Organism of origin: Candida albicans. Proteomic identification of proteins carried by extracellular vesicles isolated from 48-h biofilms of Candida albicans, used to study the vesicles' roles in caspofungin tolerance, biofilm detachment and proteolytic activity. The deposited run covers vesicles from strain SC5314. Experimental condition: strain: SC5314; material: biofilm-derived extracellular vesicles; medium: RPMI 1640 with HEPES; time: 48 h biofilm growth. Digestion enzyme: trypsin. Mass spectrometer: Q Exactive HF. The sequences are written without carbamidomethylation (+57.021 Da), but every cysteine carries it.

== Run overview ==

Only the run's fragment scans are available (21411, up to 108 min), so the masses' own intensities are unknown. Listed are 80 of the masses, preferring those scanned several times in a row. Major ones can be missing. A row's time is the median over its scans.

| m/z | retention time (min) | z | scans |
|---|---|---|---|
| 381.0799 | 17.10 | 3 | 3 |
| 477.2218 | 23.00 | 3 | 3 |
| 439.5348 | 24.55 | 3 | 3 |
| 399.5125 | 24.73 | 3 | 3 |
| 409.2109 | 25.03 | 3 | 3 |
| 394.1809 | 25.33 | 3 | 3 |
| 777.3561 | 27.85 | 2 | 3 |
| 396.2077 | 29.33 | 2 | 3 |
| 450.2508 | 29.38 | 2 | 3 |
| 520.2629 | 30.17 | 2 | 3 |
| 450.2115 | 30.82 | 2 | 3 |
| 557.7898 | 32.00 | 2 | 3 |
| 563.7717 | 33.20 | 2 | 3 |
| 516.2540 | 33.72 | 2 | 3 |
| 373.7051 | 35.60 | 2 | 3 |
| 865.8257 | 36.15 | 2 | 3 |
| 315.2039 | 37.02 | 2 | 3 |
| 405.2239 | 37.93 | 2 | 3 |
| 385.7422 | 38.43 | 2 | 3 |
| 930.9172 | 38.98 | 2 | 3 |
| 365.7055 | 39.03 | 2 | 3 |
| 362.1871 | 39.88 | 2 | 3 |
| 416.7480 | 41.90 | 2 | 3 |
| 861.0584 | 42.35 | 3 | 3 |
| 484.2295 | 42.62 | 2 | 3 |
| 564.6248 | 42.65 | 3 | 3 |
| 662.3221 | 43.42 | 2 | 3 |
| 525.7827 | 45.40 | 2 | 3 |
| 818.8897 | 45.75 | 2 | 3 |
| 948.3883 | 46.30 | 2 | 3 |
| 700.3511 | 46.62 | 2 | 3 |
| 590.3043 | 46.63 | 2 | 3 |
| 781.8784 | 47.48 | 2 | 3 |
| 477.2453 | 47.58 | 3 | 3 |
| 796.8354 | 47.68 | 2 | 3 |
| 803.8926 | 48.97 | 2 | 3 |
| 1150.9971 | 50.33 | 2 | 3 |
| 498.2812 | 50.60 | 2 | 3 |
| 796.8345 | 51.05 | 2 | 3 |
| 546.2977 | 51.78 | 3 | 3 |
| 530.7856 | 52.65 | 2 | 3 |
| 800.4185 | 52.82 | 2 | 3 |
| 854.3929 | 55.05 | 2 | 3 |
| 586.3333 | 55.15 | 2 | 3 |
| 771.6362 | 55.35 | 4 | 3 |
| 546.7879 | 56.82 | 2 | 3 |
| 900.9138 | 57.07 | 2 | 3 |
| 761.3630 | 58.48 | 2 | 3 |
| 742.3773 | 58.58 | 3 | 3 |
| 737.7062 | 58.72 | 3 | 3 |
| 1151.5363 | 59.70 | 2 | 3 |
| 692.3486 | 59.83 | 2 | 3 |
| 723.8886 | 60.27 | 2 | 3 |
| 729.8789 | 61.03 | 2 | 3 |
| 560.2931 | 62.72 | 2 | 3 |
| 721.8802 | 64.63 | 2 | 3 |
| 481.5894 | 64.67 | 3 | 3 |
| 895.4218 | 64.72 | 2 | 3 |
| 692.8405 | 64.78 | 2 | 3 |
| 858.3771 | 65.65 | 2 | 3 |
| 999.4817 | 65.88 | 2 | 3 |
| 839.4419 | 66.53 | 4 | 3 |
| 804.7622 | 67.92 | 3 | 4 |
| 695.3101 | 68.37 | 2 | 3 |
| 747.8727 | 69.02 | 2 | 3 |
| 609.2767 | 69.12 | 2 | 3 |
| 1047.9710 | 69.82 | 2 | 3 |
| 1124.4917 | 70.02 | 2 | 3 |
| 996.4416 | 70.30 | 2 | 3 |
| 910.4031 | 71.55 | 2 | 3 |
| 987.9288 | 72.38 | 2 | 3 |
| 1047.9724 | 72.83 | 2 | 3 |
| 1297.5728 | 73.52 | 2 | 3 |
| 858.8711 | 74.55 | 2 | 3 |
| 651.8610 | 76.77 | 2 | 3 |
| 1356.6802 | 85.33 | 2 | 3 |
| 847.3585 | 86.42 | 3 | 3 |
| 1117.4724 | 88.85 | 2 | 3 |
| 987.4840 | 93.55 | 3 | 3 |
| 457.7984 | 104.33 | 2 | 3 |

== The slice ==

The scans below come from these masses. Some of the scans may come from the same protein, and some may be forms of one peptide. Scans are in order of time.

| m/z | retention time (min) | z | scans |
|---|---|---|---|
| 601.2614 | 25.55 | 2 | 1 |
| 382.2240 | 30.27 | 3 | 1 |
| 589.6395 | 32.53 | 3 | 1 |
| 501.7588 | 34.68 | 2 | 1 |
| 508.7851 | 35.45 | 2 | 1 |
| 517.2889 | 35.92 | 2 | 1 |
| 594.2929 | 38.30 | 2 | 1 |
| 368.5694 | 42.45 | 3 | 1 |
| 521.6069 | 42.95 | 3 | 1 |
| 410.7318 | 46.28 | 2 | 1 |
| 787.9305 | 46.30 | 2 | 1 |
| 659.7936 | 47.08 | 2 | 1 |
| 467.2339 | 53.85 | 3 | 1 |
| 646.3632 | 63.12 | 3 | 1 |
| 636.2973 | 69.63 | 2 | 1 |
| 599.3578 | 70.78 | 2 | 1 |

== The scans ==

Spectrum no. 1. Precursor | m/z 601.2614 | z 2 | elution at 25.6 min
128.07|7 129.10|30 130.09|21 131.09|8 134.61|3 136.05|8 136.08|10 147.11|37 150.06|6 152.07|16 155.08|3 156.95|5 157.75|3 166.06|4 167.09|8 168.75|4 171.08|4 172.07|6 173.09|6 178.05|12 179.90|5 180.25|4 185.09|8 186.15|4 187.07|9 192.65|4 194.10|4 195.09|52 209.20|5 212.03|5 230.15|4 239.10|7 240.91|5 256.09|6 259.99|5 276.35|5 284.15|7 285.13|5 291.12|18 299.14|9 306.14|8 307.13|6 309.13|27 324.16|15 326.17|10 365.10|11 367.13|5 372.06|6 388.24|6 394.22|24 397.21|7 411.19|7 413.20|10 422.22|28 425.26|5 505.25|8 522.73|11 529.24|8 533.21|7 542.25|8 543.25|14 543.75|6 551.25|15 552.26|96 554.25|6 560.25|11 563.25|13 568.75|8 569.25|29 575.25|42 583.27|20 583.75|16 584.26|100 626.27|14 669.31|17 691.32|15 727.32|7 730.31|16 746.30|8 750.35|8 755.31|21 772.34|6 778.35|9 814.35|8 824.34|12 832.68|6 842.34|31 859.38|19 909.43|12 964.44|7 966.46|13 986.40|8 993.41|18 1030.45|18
Ions assigned: no ion series assigned
Peptide: no peptide assigned

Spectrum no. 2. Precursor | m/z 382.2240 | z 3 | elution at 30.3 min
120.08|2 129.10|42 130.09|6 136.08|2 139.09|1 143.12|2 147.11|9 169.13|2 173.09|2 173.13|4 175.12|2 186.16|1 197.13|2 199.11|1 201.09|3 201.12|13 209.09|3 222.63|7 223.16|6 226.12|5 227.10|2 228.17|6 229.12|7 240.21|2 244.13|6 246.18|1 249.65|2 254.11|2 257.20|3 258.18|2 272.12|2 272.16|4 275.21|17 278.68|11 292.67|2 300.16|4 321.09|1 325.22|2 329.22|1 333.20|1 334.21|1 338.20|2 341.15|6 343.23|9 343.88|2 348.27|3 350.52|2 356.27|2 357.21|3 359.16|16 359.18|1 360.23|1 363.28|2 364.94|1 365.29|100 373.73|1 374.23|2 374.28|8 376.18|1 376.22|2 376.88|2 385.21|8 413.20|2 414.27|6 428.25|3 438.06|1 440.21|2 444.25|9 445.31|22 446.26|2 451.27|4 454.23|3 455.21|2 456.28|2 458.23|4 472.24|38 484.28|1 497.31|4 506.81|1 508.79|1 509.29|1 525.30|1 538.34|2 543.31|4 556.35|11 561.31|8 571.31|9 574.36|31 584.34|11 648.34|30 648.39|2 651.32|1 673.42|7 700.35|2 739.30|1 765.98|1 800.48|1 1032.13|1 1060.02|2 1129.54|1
Ions assigned: y1 +K = 147.11; y2 +K = 275.21; y3 +V = 374.28; y4 +A = 445.31; y4^2 = 223.16; y5 +E = 574.36; y6 +V = 673.42; y8^2 +DI = 451.27; y9^3 +K = 343.88; b2 +DK = 244.13; b3 +D = 359.16; b4 +I = 472.24; b5 +V = 571.31; b6 +E = 700.35; y1-H2O = 129.10; y1-NH3 = 130.09; y2-H2O = 257.20; y2-NH3 = 258.18; y3-H2O = 356.27; y5-H2O = 556.35; y5-H2O^2 = 278.68; y9-NH3^2 = 506.81; b2-H2O = 226.12; b2-NH3 = 227.10; b3-H2O = 341.15; b4-H2O = 454.23; b4-NH3 = 455.21; a4 = 444.25; a5 = 543.31; precursor-H2O^3 = 376.22; VEA internal = 300.16; KDI internal = 357.21; EAVK internal = 428.25; KDIV internal = 456.28
Peptide: DKDIVEAVKK [99%]

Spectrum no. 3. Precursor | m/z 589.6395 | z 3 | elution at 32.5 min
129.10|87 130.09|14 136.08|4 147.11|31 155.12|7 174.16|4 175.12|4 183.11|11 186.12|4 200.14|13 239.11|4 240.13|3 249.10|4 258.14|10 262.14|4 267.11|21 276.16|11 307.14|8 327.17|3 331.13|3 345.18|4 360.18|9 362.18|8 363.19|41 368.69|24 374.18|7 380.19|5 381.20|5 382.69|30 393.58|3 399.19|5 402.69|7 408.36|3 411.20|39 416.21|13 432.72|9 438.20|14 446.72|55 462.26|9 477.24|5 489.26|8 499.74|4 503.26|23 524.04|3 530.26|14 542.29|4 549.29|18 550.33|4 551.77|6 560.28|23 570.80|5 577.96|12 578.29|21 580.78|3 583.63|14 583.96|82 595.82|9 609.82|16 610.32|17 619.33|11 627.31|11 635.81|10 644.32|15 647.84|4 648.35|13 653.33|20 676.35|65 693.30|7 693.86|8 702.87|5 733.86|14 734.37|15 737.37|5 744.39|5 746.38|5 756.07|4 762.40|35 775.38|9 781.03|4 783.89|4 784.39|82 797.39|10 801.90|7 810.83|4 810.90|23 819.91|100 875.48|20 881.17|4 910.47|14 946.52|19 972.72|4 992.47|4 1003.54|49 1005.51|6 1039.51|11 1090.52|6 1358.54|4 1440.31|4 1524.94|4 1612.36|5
Ions assigned: y1 +K = 147.11; y2 +E = 276.16; y3 +S = 363.19; y4 +V = 462.26; y5 +S = 549.29; y6 +V = 648.35; y7 +N = 762.40; y8 +I = 875.48; y9 +A = 946.52; y10 +G = 1003.54; y11^2 +H = 570.80; y12^2 +P = 619.33; y13^2 +G = 647.84; y14^2 +G = 676.35; y15^2 +D = 733.86; y16^2 +T = 784.39; y17^2 +A = 819.91; b2 +KA = 200.14; b4 +TD = 416.21; b6 +GG = 530.26; b7 +P = 627.31; b8^2 +H = 382.69; b9^2 +G = 411.20; b10^2 +A = 446.72; b11 +I = 1005.51; b11^2 = 503.26; b12^2 +N = 560.28; b13^2 +V = 609.82; b14^2 +S = 653.33; b15^2 +V = 702.87; b16^2 +S = 746.38; b17^2 +E = 810.90; y1-H2O = 129.10; y1-NH3 = 130.09; y2-H2O = 258.14; y3-H2O = 345.18; y7-H2O = 744.39; y12-H2O^2 = 610.32; y16-H2O^2 = 775.38; b2-NH3 = 183.11; b4-NH3 = 399.19; b8-NH3^2 = 374.18; b9-NH3^2 = 402.69; b10-NH3^2 = 438.20; b12-NH3^2 = 551.77; b14-H2O^2 = 644.32; b15-H2O^2 = 693.86; b16-H2O^2 = 737.37; b17-H2O^2 = 801.90; precursor-H2O^3 = 583.63; precursor-NH3^3 = 583.96; TDGG internal = 331.13; y15^2 iso1 = 734.37
Peptide: KATDGGPHGAINVSVSEK [99%]

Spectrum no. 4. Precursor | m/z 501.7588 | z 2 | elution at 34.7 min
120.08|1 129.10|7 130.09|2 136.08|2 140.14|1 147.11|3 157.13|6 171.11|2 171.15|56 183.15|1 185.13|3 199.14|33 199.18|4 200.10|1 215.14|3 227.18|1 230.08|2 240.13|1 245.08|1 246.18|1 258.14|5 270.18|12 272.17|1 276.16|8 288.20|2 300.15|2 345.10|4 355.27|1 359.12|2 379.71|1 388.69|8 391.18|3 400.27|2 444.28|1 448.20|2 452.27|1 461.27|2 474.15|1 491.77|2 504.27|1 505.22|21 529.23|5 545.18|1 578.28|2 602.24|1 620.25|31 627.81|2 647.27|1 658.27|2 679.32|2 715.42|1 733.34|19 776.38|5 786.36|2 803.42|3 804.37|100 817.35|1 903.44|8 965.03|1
Ions assigned: y1 +K = 147.11; y2 +E = 276.16; y3 +D = 391.18; y4 +G = 448.20; y5 +G = 505.22; y6 +D = 620.25; y7 +I = 733.34; y8 +A = 804.37; y9 +V = 903.44; b2 +VV = 199.14; b3 +A = 270.18; y1-H2O = 129.10; y1-NH3 = 130.09; y2-H2O = 258.14; y6-H2O = 602.24; y8-H2O = 786.36; a2 = 171.15; AI-CO internal = 157.13; VA internal = 171.11; AI internal = 185.13; DGG internal = 230.08; DE internal = 245.08; AID internal = 300.15; DGGD internal = 345.10; GGDE internal = 359.12
Peptide: VVAIDGGDEK [99%]

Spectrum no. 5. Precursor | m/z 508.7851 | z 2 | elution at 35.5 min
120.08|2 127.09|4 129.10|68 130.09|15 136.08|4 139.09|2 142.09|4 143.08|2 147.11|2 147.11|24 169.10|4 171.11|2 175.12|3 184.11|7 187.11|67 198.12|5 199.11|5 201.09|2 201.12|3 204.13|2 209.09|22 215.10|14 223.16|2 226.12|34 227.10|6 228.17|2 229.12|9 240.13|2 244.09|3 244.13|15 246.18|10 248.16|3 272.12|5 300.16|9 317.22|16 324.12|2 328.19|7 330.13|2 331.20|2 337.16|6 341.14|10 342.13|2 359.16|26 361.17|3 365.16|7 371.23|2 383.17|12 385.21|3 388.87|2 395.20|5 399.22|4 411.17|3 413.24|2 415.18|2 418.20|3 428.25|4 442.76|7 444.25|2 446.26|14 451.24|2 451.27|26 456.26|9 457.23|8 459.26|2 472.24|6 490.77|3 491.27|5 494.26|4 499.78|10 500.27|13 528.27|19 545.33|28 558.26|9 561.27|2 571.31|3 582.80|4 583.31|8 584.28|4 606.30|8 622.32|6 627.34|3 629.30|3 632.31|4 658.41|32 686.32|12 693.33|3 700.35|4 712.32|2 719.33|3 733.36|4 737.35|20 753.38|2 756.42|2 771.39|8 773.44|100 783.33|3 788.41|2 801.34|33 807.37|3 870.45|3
Against scan 2, the neutral mass is about 128.09 Da lighter. Recurring here: scan 2's b2, b3, b4, b5, b6 and y1. Moved by the same mass: scan 2's y3 to 246.18 (y2 here), y4 to 317.22 (y3 here), y5 to 446.26 (y4 here), y6 to 545.33 (y5 here).
Ions assigned: y1 +K = 147.11; y2 +V = 246.18; y3 +A = 317.22; y4 +E = 446.26; y5 +V = 545.33; y6 +I = 658.41; y7 +D = 773.44; y8^2 +K = 451.27; b2 +DK = 244.13; b3 +D = 359.16; b4 +I = 472.24; b5 +V = 571.31; b6 +E = 700.35; b7 +A = 771.39; b8 +V = 870.45; y1-H2O = 129.10; y1-NH3 = 130.09; y2-H2O = 228.17; y4-H2O = 428.25; y7-NH3 = 756.42; y8-NH3^2 = 442.76; b2-H2O = 226.12; b2-NH3 = 227.10; b3-H2O = 341.14; b3-NH3 = 342.13; b7-H2O = 753.38; a4 = 444.25; precursor-H2O^2 = 499.78; precursor-NH3^2 = 500.27; AV internal = 171.11; EA internal = 201.09; DI-CO internal = 201.12; DI internal = 229.12; VEA internal = 300.16; DIV internal = 328.19; VEAV internal = 399.22; IVEA internal = 413.24; DIVE internal = 457.23
Peptide: DKDIVEAVK [99%]

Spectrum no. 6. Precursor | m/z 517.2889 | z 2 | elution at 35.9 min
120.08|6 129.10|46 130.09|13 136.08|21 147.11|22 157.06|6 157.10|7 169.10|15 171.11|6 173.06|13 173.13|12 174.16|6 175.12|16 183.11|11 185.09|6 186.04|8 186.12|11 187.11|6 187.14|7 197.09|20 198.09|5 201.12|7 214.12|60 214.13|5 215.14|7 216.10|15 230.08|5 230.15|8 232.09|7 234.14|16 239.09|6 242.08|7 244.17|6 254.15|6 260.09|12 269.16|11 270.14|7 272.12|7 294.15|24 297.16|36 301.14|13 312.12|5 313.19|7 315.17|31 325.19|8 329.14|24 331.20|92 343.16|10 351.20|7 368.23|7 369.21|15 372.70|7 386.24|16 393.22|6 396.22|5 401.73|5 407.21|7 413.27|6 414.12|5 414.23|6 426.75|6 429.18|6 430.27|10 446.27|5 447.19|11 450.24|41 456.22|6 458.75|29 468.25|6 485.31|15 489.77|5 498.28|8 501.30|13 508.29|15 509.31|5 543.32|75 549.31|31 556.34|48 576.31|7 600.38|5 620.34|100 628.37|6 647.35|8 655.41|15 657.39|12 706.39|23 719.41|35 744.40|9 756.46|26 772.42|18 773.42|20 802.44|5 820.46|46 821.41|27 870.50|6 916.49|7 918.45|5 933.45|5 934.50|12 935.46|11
Ions assigned: y1 +K = 147.11; y2 +M[Oxidation] = 294.15; y3 +V = 393.22; y4 +G = 450.24; y5 +V = 549.31; y6 +A = 620.34; y7 +V = 719.41; y8 +T = 820.46; y9 +N = 934.50; b2 +VN = 214.12; b3 +T = 315.17; b4 +V = 414.23; y1-H2O = 129.10; y1-NH3 = 130.09; y2-CH4SO = 230.15; y5-CH4SO = 485.31; y6-CH4SO = 556.34; y7-CH4SO = 655.41; y8-CH4SO = 756.46; y8-H2O = 802.44; y8-H2O^2 = 401.73; y9-CH4SO = 870.50; y9-H2O = 916.49; y9-H2O^2 = 458.75; b2-NH3 = 197.09; b3-H2O = 297.16; b4-H2O = 396.22; b5-NH3 = 468.25; a2 = 186.12; a4 = 386.24; precursor-H2O^2 = 508.29
Peptide: VNTVAVGVM[Oxidation]K [99%]

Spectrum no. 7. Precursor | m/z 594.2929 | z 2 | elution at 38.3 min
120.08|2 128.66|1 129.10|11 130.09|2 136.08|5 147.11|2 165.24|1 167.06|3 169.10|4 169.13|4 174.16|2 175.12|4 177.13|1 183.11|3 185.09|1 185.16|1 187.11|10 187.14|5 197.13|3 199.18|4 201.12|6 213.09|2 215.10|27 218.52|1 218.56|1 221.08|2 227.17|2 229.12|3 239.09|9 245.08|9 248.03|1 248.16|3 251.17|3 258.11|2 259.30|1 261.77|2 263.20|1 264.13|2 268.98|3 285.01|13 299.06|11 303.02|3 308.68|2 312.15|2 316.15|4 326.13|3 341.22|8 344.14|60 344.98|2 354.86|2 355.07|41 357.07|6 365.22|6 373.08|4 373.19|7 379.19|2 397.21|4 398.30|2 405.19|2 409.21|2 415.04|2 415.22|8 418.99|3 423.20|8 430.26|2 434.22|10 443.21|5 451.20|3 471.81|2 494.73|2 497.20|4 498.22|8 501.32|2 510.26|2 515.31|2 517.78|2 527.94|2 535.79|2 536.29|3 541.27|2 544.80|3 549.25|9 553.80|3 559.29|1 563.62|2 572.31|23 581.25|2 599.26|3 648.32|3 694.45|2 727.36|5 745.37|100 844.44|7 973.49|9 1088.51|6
Ions assigned: y1 +K = 147.11; y2 +T = 248.16; y4 +GE = 434.22; y5 +D = 549.25; y6 +V = 648.32; y7 +P = 745.37; y7^2 = 373.19; y8 +V = 844.44; y9 +E = 973.49; y10 +D = 1088.51; b2 +VD = 215.10; b3 +E = 344.14; b4 +V = 443.21; y1-H2O = 129.10; y1-NH3 = 130.09; y7-H2O = 727.36; b3-H2O = 326.13; a2 = 187.11; a3 = 316.15; a4 = 415.22; VP-CO internal = 169.13; VP internal = 197.13; EV-CO internal = 201.12; EV internal = 229.12; DE internal = 245.08; PVD internal = 312.15; PVDGE internal = 498.22; PVDGET internal = 599.26
Peptide: VDEVPVDGETK [99%]

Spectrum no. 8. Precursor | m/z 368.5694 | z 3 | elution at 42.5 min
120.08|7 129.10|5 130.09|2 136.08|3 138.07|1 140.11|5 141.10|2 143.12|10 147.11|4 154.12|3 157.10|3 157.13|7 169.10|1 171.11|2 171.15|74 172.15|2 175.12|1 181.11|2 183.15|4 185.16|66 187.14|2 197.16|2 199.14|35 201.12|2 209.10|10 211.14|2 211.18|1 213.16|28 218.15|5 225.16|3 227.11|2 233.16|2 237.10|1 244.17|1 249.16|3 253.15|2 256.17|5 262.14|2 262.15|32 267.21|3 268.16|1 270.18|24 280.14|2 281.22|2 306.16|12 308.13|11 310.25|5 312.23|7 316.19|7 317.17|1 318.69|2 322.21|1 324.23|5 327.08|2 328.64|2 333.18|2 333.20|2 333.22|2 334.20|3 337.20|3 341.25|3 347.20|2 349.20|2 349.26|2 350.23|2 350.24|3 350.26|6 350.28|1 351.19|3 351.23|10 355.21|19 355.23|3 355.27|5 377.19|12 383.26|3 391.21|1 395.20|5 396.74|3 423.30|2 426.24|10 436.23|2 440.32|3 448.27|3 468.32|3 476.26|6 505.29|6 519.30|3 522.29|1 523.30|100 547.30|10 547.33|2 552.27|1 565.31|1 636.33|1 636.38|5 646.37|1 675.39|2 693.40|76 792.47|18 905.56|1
Ions assigned: y1 +K = 147.11; y2 +A = 218.15; y3 +H = 355.21; y4 +A = 426.24; y5 +P = 523.30; y5^2 = 262.15; y6 +L = 636.38; y6^2 = 318.69; y7 +G = 693.40; y7^2 = 347.20; y8 +V = 792.47; y8^2 = 396.74; y9 +L = 905.56; b2 +VV = 199.14; b3 +L = 312.23; b5 +VG = 468.32; y1-H2O = 129.10; y1-NH3 = 130.09; y2-NH3 = 201.12; y3-H2O = 337.20; a2 = 171.15; a5 = 440.32; PA-CO internal = 141.10; GL-CO internal = 143.12; VG internal = 157.10; PA internal = 169.10; GL internal = 171.11; AH-CO internal = 181.11; LP-CO internal = 183.15; VL-CO internal = 185.16; AH internal = 209.10; LP internal = 211.14; VL internal = 213.16; GLP internal = 268.16; LVG internal = 270.18; AHA internal = 280.14; PAH internal = 306.16; PAHA internal = 377.19; LVGL internal = 383.26
Peptide: VVLVGLPAHAK [99%]

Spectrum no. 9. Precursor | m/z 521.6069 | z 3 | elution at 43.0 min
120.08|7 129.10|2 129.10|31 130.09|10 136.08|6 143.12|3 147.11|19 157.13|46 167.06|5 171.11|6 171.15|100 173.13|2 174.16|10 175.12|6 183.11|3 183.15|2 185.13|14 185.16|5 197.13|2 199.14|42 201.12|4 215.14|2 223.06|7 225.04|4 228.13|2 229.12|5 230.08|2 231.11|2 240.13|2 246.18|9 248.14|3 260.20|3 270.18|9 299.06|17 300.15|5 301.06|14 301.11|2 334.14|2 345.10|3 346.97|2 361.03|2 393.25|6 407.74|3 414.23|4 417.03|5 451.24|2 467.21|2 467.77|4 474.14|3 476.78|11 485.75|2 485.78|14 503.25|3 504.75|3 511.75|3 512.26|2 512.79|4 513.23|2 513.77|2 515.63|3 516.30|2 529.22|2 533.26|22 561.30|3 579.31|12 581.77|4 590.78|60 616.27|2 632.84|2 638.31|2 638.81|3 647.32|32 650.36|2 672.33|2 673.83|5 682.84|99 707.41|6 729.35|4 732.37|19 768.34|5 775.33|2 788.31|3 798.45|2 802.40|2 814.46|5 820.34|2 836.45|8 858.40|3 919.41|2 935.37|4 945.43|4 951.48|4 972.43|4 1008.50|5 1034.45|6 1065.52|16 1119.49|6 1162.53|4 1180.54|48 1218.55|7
Compared with scan 4, the neutral mass is about 560.30 Da heavier. The peaks in common include that scan's b2, b3 and y1. Moved by the same mass: that scan's y2 to 836.45 (y7 here), y3 to 951.48 (y8 here), y4 to 1008.50 (y9 here), y5 to 1065.52 (y10 here), y6 to 1180.54 (y11 here).
Ions assigned: y1 +K = 147.11; y2 +V = 246.18; y3 +F = 393.25; y3^2 = 197.13; y5 +GE = 579.31; y6 +K = 707.41; y7 +E = 836.45; y8 +D = 951.48; y9 +G = 1008.50; y9^2 = 504.75; y10 +G = 1065.52; y10^2 = 533.26; y11 +D = 1180.54; y11^2 = 590.78; y12^2 +I = 647.32; y13^2 +A = 682.84; y14^2 +V = 732.37; b2 +VV = 199.14; b3 +A = 270.18; y1-H2O = 129.10; y1-NH3 = 130.09; y5-H2O = 561.30; y11-H2O = 1162.53; y11-H2O^2 = 581.77; y12-H2O^2 = 638.31; y13-H2O^2 = 673.83; b11-H2O^2 = 512.26; a2 = 171.15; VA-CO internal = 143.12; AI-CO internal = 157.13; VA internal = 171.11; AI internal = 185.13; ID-CO internal = 201.12; ID internal = 229.12; DGG internal = 230.08; AID internal = 300.15; GEF internal = 334.14; DGGD internal = 345.10; imm F = 120.08; y12-H2O^2 iso1 = 638.81
Peptide: VVAIDGGDEKGEFVK [99%]

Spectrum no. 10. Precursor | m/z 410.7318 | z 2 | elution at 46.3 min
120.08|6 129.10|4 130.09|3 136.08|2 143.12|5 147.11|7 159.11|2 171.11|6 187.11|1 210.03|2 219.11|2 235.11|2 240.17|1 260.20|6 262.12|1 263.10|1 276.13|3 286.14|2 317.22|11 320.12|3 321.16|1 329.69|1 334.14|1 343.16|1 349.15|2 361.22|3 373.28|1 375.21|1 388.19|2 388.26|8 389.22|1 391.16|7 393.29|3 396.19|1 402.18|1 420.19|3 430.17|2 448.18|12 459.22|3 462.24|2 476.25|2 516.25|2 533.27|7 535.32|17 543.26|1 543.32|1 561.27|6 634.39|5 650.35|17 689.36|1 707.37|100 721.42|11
Ions assigned: y1 +K = 147.11; y2 +I = 260.20; y3 +G = 317.22; y4 +A = 388.26; y5 +F = 535.32; y6 +D = 650.35; y7 +G = 707.37; b2 +IG = 171.11; b3 +D = 286.14; b6 +FAG = 561.27; y1-H2O = 129.10; y1-NH3 = 130.09; y7-H2O = 689.36; b6-H2O = 543.26; a2 = 143.12; a6 = 533.27; FA internal = 219.11; DF-CO internal = 235.11; DF internal = 263.10; FAG internal = 276.13; GDF internal = 320.12; DFA internal = 334.14; FAGI internal = 389.22; GDFA internal = 391.16; imm F = 120.08
Peptide: IGDFAGIK [99%]

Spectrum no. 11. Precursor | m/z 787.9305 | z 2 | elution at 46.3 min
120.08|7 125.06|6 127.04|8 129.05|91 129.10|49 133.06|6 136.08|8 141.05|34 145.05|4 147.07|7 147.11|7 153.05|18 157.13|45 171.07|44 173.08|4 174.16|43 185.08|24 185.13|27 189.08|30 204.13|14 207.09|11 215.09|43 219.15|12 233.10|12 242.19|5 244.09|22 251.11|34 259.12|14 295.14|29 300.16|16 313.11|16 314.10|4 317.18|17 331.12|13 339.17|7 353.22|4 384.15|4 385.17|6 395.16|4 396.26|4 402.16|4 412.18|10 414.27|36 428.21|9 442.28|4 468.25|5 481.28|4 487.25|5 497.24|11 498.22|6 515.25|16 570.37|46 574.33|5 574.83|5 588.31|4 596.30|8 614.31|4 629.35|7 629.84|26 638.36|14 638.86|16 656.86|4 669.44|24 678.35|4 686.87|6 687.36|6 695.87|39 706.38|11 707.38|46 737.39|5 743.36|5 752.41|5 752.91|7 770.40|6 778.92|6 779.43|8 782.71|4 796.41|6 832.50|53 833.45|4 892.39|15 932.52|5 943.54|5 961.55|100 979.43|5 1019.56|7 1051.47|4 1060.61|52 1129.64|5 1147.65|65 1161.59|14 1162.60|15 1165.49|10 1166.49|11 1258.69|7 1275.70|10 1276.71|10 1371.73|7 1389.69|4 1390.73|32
Ions assigned: y1 +K = 147.11; y2 +G = 204.13; y4 +PL = 414.27; y5 +R = 570.37; y6 +V = 669.44; y7 +Y = 832.50; y8 +E = 961.55; y8^2 = 481.28; y9 +V = 1060.61; y10 +S = 1147.65; y10^2 = 574.33; y11 +Q = 1275.70; y11^2 = 638.36; y12 +D = 1390.73; y12^2 = 695.87; y13^2 +I = 752.41; b2 +AI = 185.13; b3 +D = 300.16; b4 +Q = 428.21; b5 +S = 515.25; b6 +V = 614.31; b7 +E = 743.36; b10 +YVR = 1161.59; b12 +PL = 1371.73; y1-H2O = 129.10; y4-H2O = 396.26; y8-H2O = 943.54; y10-H2O = 1129.64; y11-H2O^2 = 629.35; y11-NH3^2 = 629.84; y12-H2O^2 = 686.87; y12-NH3^2 = 687.36; b5-H2O = 497.24; b5-NH3 = 498.22; b6-H2O = 596.30; a2 = 157.13; a5 = 487.25; precursor-H2O^2 = 778.92; DQ internal = 244.09; DQS-H2O internal = 313.11; DQS internal = 331.12; imm Y = 136.08; y10^2 iso1 = 574.83; y11^2 iso1 = 638.86; y13^2 iso1 = 752.91; precursor-H2O^2 iso1 = 779.43; b10 iso1 = 1162.60; y11 iso1 = 1276.71
Peptide: AIDQSVEYVRPLGK [99%]

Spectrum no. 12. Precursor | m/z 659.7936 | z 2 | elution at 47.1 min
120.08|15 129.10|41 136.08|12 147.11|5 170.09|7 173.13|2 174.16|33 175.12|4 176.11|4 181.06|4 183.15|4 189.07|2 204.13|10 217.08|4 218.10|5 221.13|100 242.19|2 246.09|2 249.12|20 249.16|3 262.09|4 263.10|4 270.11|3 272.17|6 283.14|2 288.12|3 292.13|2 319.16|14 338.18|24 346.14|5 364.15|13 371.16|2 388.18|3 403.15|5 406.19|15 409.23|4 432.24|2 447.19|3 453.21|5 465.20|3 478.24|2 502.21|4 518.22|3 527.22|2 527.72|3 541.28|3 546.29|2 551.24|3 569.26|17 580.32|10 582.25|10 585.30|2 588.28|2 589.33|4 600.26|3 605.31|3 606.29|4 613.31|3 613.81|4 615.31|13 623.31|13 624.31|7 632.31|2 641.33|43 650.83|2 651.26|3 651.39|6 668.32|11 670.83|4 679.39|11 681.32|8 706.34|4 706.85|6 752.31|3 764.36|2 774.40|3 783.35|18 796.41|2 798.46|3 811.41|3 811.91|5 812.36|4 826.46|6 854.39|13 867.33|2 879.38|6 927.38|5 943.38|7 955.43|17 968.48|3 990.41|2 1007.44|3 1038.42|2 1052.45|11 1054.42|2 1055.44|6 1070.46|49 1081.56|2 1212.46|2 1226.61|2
Ions assigned: y1 +K = 147.11; y2 +G = 204.13; y3 +N[Deamidated] = 319.16; y4 +S = 406.19; y5 +Y = 569.26; y6 +V = 668.32; y7 +D = 783.35; y8 +A = 854.39; y9 +T = 955.43; y10 +D = 1070.46; b2 +TF = 249.12; b3 +D = 364.15; b4 +T = 465.20; b6 +AD = 651.26; y1-H2O = 129.10; y4-H2O = 388.18; y5-H2O = 551.24; y10-H2O = 1052.45; y10-NH3^2 = 527.22; y11-H2O^2 = 600.26; b3-H2O = 346.14; b4-H2O = 447.19; b5-H2O = 518.22; a2 = 221.13; DT internal = 217.08; FD internal = 263.10; DTA-H2O internal = 270.11; DTA internal = 288.12; DTAD internal = 403.15; imm F = 120.08; imm Y = 136.08; y10-NH3^2 iso1 = 527.72
Peptide: TFDTADVYSN[Deamidated]GK [99%]

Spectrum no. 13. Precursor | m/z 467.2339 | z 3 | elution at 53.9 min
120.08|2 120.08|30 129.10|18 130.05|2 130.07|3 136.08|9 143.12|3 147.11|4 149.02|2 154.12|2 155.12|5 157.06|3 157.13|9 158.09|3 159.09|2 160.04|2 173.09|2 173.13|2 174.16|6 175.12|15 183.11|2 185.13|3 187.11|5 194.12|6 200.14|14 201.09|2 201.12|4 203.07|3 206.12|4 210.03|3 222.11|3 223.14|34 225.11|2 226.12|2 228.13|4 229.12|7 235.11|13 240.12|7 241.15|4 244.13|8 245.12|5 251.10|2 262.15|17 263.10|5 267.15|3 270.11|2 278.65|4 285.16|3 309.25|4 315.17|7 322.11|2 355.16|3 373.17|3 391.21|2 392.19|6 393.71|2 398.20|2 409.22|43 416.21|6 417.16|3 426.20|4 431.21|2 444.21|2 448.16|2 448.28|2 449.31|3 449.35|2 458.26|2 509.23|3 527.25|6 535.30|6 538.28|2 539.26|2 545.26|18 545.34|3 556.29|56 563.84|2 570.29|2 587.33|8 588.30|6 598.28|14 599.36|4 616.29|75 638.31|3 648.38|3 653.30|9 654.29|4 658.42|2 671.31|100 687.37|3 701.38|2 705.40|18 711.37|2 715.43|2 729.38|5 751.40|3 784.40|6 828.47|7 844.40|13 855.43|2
Ions assigned: y1 +R = 175.12; y2 +S = 262.15; y3 +F = 409.22; y4 +F = 556.29; y4^2 = 278.65; y5 +D = 671.31; y6 +I = 784.40; y7 +A = 855.43; b2 +KD = 244.13; b3^2 +T = 173.09; b4 +A = 416.21; b5 +E = 545.26; b6 +A = 616.29; b7 +I = 729.38; b8 +D = 844.40; y1-NH3 = 158.09; y2-NH3 = 245.12; y3-H2O = 391.21; y3-NH3 = 392.19; y4-H2O = 538.28; y4-NH3 = 539.26; y5-H2O = 653.30; y5-NH3 = 654.29; b2-H2O = 226.12; b4-H2O = 398.20; b5-H2O = 527.25; b6-H2O = 598.28; b7-H2O = 711.37; a6 = 588.30; a7 = 701.38; AI-CO internal = 157.13; AI internal = 185.13; AE internal = 201.09; ID-CO internal = 201.12; ID internal = 229.12; FS internal = 235.11; DF internal = 263.10; TAEA internal = 373.17; DTAE internal = 417.16; imm F = 120.08
Peptide: KDTAEAIDFFSR [99%]

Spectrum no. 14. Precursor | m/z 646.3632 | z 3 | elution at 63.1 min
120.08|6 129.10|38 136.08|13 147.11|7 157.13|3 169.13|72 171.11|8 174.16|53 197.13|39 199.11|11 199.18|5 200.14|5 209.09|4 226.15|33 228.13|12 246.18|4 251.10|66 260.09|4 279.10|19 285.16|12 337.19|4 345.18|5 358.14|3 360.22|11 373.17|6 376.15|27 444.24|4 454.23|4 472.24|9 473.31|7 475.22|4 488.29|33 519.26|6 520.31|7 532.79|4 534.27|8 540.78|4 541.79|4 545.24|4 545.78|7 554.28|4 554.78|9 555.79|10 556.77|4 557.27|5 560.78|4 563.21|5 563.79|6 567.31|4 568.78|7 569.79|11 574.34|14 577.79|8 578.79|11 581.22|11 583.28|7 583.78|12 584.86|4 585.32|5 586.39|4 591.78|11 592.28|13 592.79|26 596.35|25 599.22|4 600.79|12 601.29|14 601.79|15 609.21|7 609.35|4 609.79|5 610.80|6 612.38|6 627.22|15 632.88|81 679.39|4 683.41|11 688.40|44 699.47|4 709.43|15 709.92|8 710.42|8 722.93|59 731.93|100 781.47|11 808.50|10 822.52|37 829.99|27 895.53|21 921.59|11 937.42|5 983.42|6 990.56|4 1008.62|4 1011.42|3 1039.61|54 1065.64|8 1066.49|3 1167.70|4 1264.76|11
Ions assigned: y1 +K = 147.11; y2 +V = 246.18; y3 +N = 360.22; y4 +I = 473.31; y5 +L = 586.39; y6 +L = 699.47; y9 +PNE = 1039.61; y9^2 = 520.31; y10 +K = 1167.70; y11 +P = 1264.76; y11^2 = 632.88; y12^2 +T = 683.41; y13^2 +P = 731.93; y14^2 +V = 781.47; y15^2 +P = 829.99; b2 +DY = 279.10; b3 +P = 376.15; b4 +V = 475.22; y1-H2O = 129.10; y13-H2O^2 = 722.93; b3-H2O = 358.14; b11-H2O^2 = 610.80; a2 = 251.10; PNEL internal = 454.23; PNELL internal = 567.31; imm Y = 136.08
Peptide: DYPVPTPKPNELLINVK [99%]

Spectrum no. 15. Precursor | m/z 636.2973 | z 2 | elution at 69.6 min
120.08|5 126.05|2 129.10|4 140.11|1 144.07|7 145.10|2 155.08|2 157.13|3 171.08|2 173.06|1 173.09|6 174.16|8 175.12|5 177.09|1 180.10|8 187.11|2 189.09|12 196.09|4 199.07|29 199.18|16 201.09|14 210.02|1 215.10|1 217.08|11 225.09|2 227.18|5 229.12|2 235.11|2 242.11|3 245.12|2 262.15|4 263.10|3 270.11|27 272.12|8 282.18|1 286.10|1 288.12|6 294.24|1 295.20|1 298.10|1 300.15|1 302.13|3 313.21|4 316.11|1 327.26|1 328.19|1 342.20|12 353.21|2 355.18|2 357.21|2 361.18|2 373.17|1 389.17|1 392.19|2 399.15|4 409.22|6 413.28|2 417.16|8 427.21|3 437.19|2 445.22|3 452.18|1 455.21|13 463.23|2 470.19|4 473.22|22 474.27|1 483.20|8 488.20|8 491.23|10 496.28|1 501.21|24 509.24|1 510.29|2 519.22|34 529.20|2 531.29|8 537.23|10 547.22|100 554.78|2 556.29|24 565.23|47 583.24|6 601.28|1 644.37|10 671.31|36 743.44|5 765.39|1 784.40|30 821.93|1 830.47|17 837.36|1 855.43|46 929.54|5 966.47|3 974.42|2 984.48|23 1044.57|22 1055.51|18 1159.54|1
Against scan 13, this peptide measures about 128.10 Da lighter. Recurring here: that scan's y1, y2, y3, y4, y5, y6 and y7. Moved by the same mass: that scan's b4 to 288.12 (b3 here), b5 to 417.16 (b4 here), b6 to 488.20 (b5 here), b7 to 601.28 (b6 here).
Ions assigned: y1 +R = 175.12; y2 +S = 262.15; y3 +F = 409.22; y4 +F = 556.29; y5 +D = 671.31; y6 +I = 784.40; y7 +A = 855.43; y8 +E = 984.48; y9 +A = 1055.51; b2 +DT = 217.08; b3 +A = 288.12; b4 +E = 417.16; b5 +A = 488.20; b6 +I = 601.28; y2-NH3 = 245.12; y3-NH3 = 392.19; y8-H2O = 966.47; b2-H2O = 199.07; b3-H2O = 270.11; b4-H2O = 399.15; b5-H2O = 470.19; a2 = 189.09; a4 = 389.17; AEA internal = 272.12; AID internal = 300.15; TAE internal = 302.13; TAEA internal = 373.17; imm F = 120.08
Peptide: DTAEAIDFFSR [99%]

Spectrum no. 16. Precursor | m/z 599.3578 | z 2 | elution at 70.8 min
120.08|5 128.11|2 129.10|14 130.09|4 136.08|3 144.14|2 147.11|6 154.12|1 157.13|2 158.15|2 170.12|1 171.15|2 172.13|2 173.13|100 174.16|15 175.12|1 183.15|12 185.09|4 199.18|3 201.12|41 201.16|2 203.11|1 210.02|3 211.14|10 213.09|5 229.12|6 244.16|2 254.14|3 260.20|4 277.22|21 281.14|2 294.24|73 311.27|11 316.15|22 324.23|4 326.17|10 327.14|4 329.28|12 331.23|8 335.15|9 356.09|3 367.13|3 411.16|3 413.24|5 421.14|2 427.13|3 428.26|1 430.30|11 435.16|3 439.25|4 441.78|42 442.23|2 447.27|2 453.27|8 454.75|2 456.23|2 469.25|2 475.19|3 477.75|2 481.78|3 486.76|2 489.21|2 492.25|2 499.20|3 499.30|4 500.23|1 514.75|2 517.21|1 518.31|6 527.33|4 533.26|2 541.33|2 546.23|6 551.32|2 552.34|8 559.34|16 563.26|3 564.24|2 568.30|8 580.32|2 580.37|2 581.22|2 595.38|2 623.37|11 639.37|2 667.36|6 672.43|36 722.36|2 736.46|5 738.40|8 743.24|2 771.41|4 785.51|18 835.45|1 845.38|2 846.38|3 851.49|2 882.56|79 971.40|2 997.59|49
Ions assigned: y1 +K = 147.11; y2 +L = 260.20; y3 +A = 331.23; y4 +V = 430.30; y5 +E = 559.34; y6 +L = 672.43; y7 +L = 785.51; y8 +P = 882.56; y8^2 = 441.78; y9 +D = 997.59; y9^2 = 499.30; b2 +SL = 201.12; b3 +D = 316.15; b6 +PLL = 639.37; y1-H2O = 129.10; y1-NH3 = 130.09; y5-H2O = 541.33; a2 = 173.13; PL-CO internal = 183.15; DP-CO internal = 185.09; PL internal = 211.14; DP internal = 213.09; LD internal = 229.12; PLL internal = 324.23; LDP internal = 326.17; LEVA internal = 413.24; LDPL internal = 439.25; PLLE internal = 453.27; PLLEV internal = 552.34; PLLEVA internal = 623.37
Peptide: SLDPLLEVALK [99%]

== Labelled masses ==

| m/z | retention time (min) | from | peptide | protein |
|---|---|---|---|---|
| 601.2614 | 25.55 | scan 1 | unlabelled | - |
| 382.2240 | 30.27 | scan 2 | DKDIVEAVKK | ADH1 |
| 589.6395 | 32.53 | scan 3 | KATDGGPHGAINVSVSEK | ADH1 |
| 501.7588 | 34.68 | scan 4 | VVAIDGGDEK | ADH1 |
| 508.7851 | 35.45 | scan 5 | DKDIVEAVK | ADH1 |
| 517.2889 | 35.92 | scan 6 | VNTVAVGVM[Oxidation]K | Aldo/keto reductase family protein (A0A8H6F0M2) |
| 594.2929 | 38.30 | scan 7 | VDEVPVDGETK | GDA1 |
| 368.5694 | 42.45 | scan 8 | VVLVGLPAHAK | ADH1 |
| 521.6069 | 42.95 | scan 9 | VVAIDGGDEKGEFVK | ADH1 |
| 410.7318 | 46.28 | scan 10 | IGDFAGIK | ADH1 |
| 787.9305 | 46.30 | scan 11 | AIDQSVEYVRPLGK | ADH1 |
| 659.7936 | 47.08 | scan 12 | TFDTADVYSN[Deamidated]GK | Aldo/keto reductase family protein (A0A8H6F0M2) |
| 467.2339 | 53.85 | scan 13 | KDTAEAIDFFSR | ADH1 |
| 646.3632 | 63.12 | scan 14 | DYPVPTPKPNELLINVK | a variant or close relative of ADH1 |
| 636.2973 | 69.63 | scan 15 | DTAEAIDFFSR | ADH1 |
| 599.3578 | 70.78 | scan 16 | SLDPLLEVALK | GDA1 |

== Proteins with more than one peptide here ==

- Scans 2, 3, 4, 5, 8, 9, 10, 11, 13, 14 and 15: 11 peptides of Alcohol dehydrogenase 1 (ADH1, P43067) or of its close relatives.
- Scans 6 and 12: 2 peptides of Aldo/keto reductase family protein (FOB64_006346, A0A8H6F0M2). These scans cover residues 19-28 and 57-68 of its 344 residues.
- Scans 7 and 16: 2 peptides of Guanosine-diphosphatase (GDA1, Q8TGH6). These scans cover residues 215-225 and 330-340 of its 599 residues.